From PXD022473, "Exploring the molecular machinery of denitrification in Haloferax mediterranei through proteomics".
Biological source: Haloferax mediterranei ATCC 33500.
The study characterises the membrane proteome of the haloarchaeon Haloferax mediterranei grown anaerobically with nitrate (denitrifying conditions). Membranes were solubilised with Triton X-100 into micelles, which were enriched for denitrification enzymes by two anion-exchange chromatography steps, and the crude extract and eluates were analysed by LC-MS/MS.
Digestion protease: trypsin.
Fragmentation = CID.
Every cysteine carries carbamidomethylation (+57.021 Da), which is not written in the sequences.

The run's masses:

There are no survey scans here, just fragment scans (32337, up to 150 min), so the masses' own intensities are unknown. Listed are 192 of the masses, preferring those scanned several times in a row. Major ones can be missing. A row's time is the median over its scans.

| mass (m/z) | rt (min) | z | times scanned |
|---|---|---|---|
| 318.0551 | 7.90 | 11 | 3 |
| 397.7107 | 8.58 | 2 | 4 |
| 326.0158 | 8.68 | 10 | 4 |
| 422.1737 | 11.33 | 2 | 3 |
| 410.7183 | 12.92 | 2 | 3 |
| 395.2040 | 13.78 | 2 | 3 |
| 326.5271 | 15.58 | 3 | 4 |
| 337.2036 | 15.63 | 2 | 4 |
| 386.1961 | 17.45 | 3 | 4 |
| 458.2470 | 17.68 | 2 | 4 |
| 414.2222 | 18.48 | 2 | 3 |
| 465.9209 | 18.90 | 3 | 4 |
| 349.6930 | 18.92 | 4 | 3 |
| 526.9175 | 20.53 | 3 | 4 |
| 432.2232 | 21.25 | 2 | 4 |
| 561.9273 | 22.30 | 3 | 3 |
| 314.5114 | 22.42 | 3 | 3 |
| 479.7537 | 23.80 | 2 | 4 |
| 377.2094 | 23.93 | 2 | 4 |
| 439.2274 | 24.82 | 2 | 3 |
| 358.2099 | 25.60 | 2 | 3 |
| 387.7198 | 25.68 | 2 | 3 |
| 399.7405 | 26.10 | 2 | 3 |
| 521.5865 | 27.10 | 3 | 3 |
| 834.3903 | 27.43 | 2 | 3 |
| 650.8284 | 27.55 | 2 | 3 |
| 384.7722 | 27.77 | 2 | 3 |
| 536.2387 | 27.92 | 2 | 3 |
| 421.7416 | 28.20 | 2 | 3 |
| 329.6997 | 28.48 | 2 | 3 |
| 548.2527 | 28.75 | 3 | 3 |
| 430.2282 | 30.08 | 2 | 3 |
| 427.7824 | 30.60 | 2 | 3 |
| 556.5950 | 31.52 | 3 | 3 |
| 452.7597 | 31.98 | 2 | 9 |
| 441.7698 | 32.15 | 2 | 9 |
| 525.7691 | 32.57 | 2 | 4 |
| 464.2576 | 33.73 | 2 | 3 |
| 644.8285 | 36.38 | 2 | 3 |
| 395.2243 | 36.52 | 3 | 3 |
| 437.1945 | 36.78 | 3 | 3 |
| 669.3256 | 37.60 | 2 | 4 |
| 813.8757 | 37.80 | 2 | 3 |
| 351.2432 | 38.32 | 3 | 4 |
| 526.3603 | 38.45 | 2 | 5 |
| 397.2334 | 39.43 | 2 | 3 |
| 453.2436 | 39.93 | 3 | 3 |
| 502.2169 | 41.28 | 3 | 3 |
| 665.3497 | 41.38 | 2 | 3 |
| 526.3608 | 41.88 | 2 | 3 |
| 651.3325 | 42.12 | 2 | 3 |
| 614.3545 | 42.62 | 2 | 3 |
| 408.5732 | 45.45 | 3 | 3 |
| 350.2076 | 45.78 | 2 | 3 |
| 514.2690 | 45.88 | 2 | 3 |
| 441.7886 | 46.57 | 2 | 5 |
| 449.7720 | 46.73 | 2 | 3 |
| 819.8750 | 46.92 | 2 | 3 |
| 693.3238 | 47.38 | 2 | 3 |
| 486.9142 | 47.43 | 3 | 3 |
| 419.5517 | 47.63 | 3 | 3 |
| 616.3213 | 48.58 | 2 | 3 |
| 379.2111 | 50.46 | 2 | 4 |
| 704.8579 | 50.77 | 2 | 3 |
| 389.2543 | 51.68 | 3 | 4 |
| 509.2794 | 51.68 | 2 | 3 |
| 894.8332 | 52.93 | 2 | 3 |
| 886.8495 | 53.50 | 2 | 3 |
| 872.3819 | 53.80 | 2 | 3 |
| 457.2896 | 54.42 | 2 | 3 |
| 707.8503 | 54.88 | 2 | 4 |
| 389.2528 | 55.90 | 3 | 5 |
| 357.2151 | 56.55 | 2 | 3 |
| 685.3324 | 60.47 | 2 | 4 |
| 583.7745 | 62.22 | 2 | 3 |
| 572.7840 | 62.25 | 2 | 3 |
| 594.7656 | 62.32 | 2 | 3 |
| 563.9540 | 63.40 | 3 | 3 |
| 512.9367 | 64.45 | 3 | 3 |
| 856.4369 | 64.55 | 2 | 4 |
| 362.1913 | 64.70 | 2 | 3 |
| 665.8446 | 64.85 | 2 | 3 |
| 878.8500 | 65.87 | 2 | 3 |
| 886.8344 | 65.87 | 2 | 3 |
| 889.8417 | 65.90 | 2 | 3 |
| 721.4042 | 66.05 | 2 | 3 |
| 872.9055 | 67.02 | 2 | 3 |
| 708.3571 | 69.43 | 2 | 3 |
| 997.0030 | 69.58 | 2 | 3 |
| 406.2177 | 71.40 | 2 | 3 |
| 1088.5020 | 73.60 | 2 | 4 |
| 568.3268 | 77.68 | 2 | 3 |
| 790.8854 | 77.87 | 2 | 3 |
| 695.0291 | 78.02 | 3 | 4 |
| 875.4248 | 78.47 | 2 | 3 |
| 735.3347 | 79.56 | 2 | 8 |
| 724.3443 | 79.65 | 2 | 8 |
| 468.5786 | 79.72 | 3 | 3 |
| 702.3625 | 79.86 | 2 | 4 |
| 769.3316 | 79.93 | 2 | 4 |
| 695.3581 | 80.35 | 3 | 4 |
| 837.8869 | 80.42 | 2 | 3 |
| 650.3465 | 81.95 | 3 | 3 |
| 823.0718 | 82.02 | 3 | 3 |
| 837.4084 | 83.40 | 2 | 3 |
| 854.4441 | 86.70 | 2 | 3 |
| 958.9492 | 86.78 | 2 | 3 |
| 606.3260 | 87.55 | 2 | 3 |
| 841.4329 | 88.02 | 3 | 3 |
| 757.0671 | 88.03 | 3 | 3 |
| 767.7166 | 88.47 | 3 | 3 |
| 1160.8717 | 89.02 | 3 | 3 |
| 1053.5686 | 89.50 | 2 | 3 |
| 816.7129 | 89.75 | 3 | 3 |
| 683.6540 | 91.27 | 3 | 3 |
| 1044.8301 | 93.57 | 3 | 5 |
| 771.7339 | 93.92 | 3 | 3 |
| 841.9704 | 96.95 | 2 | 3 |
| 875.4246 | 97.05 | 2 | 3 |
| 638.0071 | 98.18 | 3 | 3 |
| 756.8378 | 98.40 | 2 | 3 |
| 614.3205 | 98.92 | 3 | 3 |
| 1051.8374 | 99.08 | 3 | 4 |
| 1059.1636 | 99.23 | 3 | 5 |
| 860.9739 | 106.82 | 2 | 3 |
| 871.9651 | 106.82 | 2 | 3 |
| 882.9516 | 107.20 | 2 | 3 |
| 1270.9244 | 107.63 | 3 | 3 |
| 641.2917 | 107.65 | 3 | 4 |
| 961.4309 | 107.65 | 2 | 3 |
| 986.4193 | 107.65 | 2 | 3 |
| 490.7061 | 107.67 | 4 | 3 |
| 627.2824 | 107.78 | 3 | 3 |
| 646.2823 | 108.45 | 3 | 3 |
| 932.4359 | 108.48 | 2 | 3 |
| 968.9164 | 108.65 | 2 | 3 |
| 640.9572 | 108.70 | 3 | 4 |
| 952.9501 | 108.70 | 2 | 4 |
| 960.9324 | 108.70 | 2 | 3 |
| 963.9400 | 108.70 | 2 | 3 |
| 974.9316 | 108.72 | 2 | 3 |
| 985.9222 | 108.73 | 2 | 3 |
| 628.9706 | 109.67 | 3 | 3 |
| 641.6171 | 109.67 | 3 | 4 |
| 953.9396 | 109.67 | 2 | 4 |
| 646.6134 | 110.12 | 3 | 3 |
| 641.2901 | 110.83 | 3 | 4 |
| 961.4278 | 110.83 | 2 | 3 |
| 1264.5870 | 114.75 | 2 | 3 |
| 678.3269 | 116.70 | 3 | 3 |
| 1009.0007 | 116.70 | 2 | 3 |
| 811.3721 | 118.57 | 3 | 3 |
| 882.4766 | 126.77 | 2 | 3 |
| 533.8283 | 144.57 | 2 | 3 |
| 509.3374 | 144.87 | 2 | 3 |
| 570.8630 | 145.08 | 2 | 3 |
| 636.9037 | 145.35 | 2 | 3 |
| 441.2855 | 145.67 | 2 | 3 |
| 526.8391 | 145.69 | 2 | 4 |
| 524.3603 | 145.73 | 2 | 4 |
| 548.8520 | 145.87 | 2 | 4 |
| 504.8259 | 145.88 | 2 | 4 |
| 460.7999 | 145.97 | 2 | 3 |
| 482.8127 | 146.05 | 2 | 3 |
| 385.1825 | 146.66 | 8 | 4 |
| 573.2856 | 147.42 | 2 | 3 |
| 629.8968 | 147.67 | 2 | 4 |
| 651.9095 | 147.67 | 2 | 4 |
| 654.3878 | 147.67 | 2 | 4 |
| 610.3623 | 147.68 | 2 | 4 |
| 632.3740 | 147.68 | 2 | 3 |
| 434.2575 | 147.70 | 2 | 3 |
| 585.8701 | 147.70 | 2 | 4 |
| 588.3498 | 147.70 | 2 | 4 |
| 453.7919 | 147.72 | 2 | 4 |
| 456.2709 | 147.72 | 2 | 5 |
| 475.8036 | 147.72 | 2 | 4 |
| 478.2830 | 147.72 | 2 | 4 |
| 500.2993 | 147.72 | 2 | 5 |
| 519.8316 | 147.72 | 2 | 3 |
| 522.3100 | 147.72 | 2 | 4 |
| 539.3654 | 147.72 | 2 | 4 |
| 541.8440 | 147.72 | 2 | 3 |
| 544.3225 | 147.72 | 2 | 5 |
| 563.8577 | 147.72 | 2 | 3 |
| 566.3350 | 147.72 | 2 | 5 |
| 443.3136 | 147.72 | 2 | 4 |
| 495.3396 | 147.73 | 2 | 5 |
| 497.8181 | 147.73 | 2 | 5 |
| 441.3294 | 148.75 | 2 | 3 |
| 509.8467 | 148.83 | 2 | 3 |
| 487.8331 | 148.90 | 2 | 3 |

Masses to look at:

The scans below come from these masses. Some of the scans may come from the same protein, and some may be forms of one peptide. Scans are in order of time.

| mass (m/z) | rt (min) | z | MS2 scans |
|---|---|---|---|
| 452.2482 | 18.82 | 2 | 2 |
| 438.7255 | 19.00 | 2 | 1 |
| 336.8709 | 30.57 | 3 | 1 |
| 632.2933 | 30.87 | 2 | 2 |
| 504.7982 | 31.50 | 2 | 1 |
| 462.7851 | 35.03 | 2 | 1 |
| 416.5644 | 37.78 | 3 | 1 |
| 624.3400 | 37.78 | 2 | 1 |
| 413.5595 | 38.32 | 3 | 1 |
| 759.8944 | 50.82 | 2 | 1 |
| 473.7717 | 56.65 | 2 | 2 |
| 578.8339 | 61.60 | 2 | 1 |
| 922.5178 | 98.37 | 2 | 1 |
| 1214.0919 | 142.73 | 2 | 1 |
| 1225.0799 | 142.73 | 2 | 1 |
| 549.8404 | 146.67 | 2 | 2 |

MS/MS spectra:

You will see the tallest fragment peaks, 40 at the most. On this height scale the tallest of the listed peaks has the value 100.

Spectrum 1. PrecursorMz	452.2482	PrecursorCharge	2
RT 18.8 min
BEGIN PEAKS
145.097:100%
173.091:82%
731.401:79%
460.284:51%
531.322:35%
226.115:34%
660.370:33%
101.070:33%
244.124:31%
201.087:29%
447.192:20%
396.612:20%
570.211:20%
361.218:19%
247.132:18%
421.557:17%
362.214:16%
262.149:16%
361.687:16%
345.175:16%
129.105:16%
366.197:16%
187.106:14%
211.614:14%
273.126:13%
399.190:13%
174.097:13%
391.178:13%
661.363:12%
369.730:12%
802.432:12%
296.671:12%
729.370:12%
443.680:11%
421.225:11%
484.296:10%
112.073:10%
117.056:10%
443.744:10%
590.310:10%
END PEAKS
Candidate peptides: {"TAAEAVVSR": 0.99}
Ions assigned: 145.10 is a2; 173.09 is b2; 731.40 is y7; 460.28 is y4; 531.32 is y5; 226.12 is b3-H2O; 660.37 is y6; 244.12 is b3; 201.09 is internal AE; 361.22 is y3; 262.15 is y2; 366.20 is y7²⁺; 187.11 is internal VS; 802.43 is y8; 729.37 is b8

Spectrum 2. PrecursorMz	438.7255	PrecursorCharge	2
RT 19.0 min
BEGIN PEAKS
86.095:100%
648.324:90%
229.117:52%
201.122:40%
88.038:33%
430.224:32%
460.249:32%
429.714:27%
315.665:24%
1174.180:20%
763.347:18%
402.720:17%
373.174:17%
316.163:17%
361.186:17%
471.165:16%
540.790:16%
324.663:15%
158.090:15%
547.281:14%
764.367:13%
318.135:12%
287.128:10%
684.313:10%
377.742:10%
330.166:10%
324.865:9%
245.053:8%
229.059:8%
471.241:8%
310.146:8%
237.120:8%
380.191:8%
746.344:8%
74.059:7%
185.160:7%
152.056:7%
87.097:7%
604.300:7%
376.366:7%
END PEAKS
Candidate peptides: {"LDTSVGER": 0.99}
Ions assigned: 86.10 is imm L/I; 648.32 is y6; 229.12 is b2; 201.12 is a2; 88.04 is imm D; 460.25 is y4; 429.71 is precursor-H2O²⁺; 315.67 is y6-H2O²⁺; 763.35 is y7; 373.17 is y7-H2O²⁺; 361.19 is y3; 324.66 is y6²⁺; 158.09 is y1-NH3; 547.28 is y5; 287.13 is y2-NH3; 684.31 is b7-H2O; 330.17 is b3; 746.34 is y7-NH3; 74.06 is imm T; 87.10 is imm L/I+i

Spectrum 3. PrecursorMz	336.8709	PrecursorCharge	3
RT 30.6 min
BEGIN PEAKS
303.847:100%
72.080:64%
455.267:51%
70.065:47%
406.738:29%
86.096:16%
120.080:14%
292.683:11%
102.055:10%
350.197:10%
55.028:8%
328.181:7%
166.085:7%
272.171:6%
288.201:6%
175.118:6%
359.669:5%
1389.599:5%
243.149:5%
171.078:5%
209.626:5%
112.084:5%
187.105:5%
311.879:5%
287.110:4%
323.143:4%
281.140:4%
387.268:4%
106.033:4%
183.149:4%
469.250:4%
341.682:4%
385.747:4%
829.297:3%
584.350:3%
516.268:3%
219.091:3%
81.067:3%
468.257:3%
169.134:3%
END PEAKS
Candidate peptides: {"VPIDVGRPR": 0.99}
Ions assigned: 303.85 is y8³⁺; 72.08 is imm V; 455.27 is y8²⁺; 70.07 is imm P; 406.74 is y7²⁺; 86.10 is imm L/I; 292.68 is y5²⁺; 350.20 is y6²⁺; 272.17 is y2; 175.12 is y1; 243.15 is y4²⁺; 341.68 is y6-NH3²⁺; 169.13 is a2

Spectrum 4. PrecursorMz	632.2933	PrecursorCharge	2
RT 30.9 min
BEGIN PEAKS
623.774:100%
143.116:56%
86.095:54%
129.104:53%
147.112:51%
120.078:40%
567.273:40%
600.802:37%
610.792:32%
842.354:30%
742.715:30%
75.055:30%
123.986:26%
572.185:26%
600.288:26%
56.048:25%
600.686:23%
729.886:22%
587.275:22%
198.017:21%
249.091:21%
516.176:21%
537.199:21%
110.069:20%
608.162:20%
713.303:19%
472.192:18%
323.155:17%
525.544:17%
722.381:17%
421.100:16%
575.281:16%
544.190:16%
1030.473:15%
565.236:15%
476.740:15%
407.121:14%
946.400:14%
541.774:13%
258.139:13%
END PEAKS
Candidate peptides: not identified

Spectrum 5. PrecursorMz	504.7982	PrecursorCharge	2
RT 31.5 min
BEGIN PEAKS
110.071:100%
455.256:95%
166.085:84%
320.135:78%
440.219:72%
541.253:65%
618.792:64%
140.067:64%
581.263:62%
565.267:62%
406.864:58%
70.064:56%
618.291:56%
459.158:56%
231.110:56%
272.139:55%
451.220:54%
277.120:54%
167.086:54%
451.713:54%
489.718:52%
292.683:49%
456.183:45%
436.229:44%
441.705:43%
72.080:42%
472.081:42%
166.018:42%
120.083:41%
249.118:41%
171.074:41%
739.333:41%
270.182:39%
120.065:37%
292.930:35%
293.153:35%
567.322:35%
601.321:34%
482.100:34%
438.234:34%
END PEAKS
Candidate peptides: {"VPIDVGRPR": 0.60}
Ions assigned: 70.06 is imm P; 292.68 is y5²⁺; 72.08 is imm V

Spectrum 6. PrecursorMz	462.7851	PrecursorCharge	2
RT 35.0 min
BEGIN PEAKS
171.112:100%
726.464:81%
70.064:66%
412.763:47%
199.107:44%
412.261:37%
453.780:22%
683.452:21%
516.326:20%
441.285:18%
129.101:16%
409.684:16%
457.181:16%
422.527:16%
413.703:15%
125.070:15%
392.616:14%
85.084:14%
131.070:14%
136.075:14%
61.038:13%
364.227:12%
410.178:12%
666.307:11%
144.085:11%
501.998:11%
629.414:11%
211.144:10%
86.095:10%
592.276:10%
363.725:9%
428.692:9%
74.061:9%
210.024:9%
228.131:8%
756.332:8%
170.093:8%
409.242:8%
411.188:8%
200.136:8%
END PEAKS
Candidate peptides: {"TPPLAK[+43.0058]VR": 0.85}
Ions assigned: 171.11 is a2; 726.46 is y6; 70.06 is imm P; 199.11 is b2; 412.26 is y7²⁺; 453.78 is precursor-H2O²⁺; 516.33 is y4; 629.41 is y5; 211.14 is internal PL; 86.10 is imm L/I; 74.06 is a1; 409.24 is b4

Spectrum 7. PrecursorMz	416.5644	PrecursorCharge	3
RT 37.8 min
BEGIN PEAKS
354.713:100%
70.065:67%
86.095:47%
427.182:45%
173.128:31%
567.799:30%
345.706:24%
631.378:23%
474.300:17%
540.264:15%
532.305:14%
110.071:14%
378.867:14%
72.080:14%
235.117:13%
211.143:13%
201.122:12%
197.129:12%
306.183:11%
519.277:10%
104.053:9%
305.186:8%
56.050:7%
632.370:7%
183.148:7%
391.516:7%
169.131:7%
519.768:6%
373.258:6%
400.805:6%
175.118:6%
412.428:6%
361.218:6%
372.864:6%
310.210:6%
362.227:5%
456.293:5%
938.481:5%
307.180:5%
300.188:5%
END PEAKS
Candidate peptides: {"LPVDDPHTVVR": 0.99}
Ions assigned: 354.71 is y6²⁺; 70.07 is imm P; 86.10 is imm L/I; 427.18 is internal PVDD; 173.13 is internal TV-CO; 567.80 is y10²⁺; 345.71 is y6-H2O²⁺; 474.30 is y4; 540.26 is b5; 110.07 is imm H; 378.87 is y10³⁺; 72.08 is imm V; 235.12 is internal PH; 211.14 is b2; 201.12 is internal TV; 197.13 is internal PV; 306.18 is y5²⁺; 519.28 is y9²⁺; 183.15 is a2; 169.13 is internal PV-CO; 373.26 is y3; 175.12 is y1; 310.21 is b3; 456.29 is y4-H2O; 300.19 is internal TVV

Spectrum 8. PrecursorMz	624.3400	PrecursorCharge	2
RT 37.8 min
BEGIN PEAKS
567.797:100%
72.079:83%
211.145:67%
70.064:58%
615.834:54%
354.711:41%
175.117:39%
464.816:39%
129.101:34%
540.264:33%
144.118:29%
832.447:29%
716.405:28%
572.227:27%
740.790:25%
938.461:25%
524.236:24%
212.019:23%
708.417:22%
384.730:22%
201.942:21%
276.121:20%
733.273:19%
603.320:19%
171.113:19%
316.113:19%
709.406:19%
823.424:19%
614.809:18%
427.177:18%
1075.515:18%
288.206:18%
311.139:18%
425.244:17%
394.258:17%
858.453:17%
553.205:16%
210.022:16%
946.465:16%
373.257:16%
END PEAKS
Same neutral mass as scan 7, at another charge and at about the same time. The peaks in common include scan 7's b2, b5, y1, y3, y6²⁺ and y10²⁺.
Candidate peptides: {"LPVDDPHTVVR": 0.99}
Ions assigned: 567.80 is y10²⁺; 72.08 is imm V; 211.15 is b2; 70.06 is imm P; 615.83 is precursor-NH3²⁺; 354.71 is y6²⁺; 175.12 is y1; 540.26 is b5; 938.46 is y8; 524.24 is internal PVDDP; 708.42 is y6; 425.24 is b4; 373.26 is y3

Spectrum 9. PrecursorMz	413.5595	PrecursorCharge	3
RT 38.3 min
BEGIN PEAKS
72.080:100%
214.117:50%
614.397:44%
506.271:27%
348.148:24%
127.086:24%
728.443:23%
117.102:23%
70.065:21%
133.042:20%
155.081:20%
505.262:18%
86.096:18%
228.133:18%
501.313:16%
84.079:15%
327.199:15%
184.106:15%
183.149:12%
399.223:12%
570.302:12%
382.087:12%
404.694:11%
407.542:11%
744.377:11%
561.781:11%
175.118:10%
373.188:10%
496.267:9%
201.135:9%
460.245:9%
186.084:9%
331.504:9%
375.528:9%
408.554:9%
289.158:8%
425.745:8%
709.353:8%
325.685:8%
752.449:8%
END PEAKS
Candidate peptides: {"VQGPLMTVHTR": 0.90}
Ions assigned: 72.08 is imm V; 506.27 is y9²⁺; 70.07 is imm P; 86.10 is imm L/I; 228.13 is b2; 570.30 is y10²⁺; 744.38 is y6; 561.78 is y10-NH3²⁺; 175.12 is y1
Probably co-isolated: VNIVINR/2 at m/z 414.26, with 214.12 is b2; 327.20 is b3; 501.31 is y4; 614.40 is y5; 728.44 is y6

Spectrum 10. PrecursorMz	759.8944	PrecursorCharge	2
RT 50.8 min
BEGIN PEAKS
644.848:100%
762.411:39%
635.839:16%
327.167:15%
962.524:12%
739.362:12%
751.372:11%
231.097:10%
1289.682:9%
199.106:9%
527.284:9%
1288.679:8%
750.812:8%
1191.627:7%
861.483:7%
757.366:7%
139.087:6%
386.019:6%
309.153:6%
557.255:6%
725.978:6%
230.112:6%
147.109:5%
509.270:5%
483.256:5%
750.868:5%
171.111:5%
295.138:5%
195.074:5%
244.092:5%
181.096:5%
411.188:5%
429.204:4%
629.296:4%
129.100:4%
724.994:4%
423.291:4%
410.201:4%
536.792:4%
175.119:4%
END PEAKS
Candidate peptides: {"TEPTQTVPVEVYR": 0.99}
Ions assigned: 644.85 is y11²⁺; 762.41 is y6; 635.84 is y11-H2O²⁺; 327.17 is internal PTQ; 962.52 is y8; 739.36 is b7-H2O; 751.37 is precursor-NH3²⁺; 231.10 is b2; 1289.68 is y11+i; 199.11 is internal PT; 527.28 is internal PTQTV; 1288.68 is y11; 1191.63 is y10; 861.48 is y7; 757.37 is b7; 309.15 is internal PTQ-H2O; 557.26 is b5; 230.11 is internal TQ; 171.11 is internal PT-CO; 181.10 is internal PT-H2O; 411.19 is b4-H2O; 429.20 is b4; 536.79 is y9-H2O²⁺; 175.12 is y1

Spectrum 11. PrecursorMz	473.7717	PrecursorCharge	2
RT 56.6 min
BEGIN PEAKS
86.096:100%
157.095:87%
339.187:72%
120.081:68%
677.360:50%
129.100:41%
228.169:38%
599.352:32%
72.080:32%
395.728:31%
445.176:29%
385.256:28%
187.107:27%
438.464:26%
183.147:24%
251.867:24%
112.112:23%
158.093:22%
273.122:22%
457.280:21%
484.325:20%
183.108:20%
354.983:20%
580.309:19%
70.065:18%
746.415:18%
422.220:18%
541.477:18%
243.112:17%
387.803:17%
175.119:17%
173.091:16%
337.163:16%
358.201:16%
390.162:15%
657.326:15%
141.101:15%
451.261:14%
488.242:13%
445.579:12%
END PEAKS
Candidate peptides: {"GVLPEYIR": 0.99}
Ions assigned: 86.10 is imm L/I; 157.10 is b2; 339.19 is y5²⁺; 677.36 is y5; 129.10 is a2; 72.08 is imm V; 395.73 is y6²⁺; 158.09 is y1-NH3; 580.31 is y4; 70.07 is imm P; 175.12 is y1; 451.26 is y3

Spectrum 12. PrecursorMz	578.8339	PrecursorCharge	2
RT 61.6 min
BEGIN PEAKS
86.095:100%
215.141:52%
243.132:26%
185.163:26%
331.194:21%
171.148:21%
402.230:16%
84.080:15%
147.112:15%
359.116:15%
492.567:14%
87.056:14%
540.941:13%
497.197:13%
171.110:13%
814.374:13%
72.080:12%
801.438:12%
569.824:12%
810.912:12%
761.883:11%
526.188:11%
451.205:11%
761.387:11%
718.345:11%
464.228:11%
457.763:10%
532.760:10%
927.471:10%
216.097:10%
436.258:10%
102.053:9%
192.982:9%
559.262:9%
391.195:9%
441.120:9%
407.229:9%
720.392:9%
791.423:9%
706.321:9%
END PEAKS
Candidate peptides: {"ELLDK[+43.0058]LASPK": 0.90}
Ions assigned: 86.10 is imm L/I; 243.13 is b2; 331.19 is y3; 402.23 is y4; 84.08 is imm K-NH3; 147.11 is y1; 801.44 is y7; 569.82 is precursor-H2O²⁺; 457.76 is y8²⁺; 102.05 is a1

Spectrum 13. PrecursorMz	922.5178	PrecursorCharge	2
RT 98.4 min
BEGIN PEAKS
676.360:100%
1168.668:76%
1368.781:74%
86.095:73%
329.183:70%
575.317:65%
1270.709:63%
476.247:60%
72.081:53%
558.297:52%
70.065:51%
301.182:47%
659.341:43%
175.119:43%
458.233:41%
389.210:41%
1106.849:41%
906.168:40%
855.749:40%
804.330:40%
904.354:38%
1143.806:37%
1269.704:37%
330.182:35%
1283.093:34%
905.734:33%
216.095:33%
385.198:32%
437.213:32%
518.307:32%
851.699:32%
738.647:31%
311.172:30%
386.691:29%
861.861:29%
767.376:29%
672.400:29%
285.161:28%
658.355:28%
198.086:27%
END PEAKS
Candidate peptides: {"NTLFVTPNSVVALVGAGGK": 0.90}
Ions assigned: 676.36 is b6; 1168.67 is y13; 1368.78 is y15; 86.10 is imm L/I; 329.18 is b3; 575.32 is b5; 476.25 is b4; 72.08 is imm V; 558.30 is b5-NH3; 70.07 is imm P; 301.18 is a3; 659.34 is b6-NH3; 458.23 is b4-H2O; 389.21 is y5; 1269.70 is y14; 216.10 is b2; 311.17 is b3-H2O; 672.40 is y8; 658.36 is b6-H2O; 198.09 is b2-H2O

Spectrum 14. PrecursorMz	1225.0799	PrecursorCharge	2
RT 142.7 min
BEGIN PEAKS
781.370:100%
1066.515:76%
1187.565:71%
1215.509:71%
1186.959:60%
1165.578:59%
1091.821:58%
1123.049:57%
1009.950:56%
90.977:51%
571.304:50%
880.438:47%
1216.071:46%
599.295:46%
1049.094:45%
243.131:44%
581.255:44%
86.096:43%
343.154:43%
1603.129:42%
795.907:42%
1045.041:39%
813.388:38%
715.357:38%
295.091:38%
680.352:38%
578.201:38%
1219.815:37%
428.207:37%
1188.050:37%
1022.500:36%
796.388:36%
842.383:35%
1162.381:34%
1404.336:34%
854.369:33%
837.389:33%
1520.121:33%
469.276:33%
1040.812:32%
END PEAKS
Candidate peptides: {"LGADELVDADADELAAVAQELLEG + a sodium ion in place of a proton (+21.982 Da) (site open)": 0.40}
Ions assigned: 571.30 is a6; 1216.07 is precursor-H2O²⁺; 599.30 is b6; 86.10 is imm L/I; 813.39 is b8; 680.35 is b7-H2O; 428.21 is internal VAQE; 1022.50 is y10

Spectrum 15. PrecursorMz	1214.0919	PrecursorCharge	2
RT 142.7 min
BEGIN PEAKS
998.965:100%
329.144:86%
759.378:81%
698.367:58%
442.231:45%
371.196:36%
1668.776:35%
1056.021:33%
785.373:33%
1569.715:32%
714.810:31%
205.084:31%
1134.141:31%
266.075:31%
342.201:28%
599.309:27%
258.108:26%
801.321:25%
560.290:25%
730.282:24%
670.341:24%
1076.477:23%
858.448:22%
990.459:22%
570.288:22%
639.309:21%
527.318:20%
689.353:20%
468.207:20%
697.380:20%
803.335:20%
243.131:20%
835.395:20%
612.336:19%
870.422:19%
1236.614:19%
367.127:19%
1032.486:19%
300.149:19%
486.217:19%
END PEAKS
Candidate peptides: {"LGADELVDADADELAAVAQELLEG": 0.90}
Ions assigned: 329.14 is internal AQE; 759.38 is y7; 698.37 is b7; 1668.78 is b17; 1569.72 is b16; 205.08 is y2; 342.20 is internal ELV; 599.31 is b6; 258.11 is internal ADA; 560.29 is y5; 670.34 is y6-H2O; 858.45 is y8; 468.21 is b5-H2O; 300.15 is y3-H2O; 486.22 is b5

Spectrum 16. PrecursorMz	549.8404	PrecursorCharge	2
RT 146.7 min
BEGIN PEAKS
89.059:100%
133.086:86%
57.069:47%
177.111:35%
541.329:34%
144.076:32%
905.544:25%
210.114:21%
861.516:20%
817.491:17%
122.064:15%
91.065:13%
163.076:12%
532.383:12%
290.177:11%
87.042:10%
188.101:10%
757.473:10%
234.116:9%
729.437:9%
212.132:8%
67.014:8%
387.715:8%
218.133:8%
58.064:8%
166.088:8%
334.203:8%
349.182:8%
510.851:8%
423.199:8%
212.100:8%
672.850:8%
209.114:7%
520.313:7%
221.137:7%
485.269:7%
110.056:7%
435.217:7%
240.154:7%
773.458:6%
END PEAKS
Candidate peptides: unassigned

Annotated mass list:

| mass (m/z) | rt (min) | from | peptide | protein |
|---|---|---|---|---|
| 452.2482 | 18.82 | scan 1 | TAAEAVVSR | Membrane-associated Zn-dependent protease (I3R5Y8) |
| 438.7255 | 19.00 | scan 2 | LDTSVGER | Membrane-associated Zn-dependent protease (I3R5Y8) |
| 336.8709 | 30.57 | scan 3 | VPIDVGRPR | Transcriptional regulator (I3R8G3) |
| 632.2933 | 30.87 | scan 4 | unknown | - |
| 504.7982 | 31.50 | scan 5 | VPIDVGRPR (uncertain) | Transcriptional regulator (I3R8G3), if the peptide is right |
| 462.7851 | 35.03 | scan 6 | TPPLAK[+43.0058]VR | Transcriptional regulator (I3R8G3) |
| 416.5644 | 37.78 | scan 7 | LPVDDPHTVVR | Membrane-associated Zn-dependent protease (I3R5Y8) |
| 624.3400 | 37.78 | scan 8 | LPVDDPHTVVR | Membrane-associated Zn-dependent protease (I3R5Y8) |
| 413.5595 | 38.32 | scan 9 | VQGPLMTVHTR | Membrane-associated Zn-dependent protease (I3R5Y8) |
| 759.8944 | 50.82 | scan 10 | TEPTQTVPVEVYR | Membrane-associated Zn-dependent protease (I3R5Y8) |
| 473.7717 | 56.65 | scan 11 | GVLPEYIR | Membrane-associated Zn-dependent protease (I3R5Y8) |
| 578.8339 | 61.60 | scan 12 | ELLDK[+43.0058]LASPK | Membrane-associated Zn-dependent protease (I3R5Y8) |
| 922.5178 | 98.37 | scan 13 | NTLFVTPNSVVALVGAGGK | Transcriptional regulator (I3R8G3) |
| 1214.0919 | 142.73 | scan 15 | LGADELVDADADELAAVAQELLEG | Transcriptional regulator (I3R8G3) |
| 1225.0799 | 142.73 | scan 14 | LGADELVDADADELAAVAQELLEG, carrying a sodium ion in place of a proton (+21.982 Da) at an undetermined site (only a guess) | Transcriptional regulator (I3R8G3), if the peptide is right |
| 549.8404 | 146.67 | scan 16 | unknown | - |

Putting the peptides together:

- Scans 1, 2, 7, 8, 9, 10, 11 and 12: 7 peptides of Membrane-associated Zn-dependent protease (HFX_1952, I3R5Y8). These scans cover residues 25-43, 47-56, 330-337, 387-399 and 552-571 of its 597 residues.
- Scans 3, 6, 13 and 15: 4 peptides of Transcriptional regulator (HFX_2853, I3R8G3). These scans cover residues 96-114, 147-154, 239-247 and 252-275 of its 275 residues. Scans 5 and 14 may belong here too.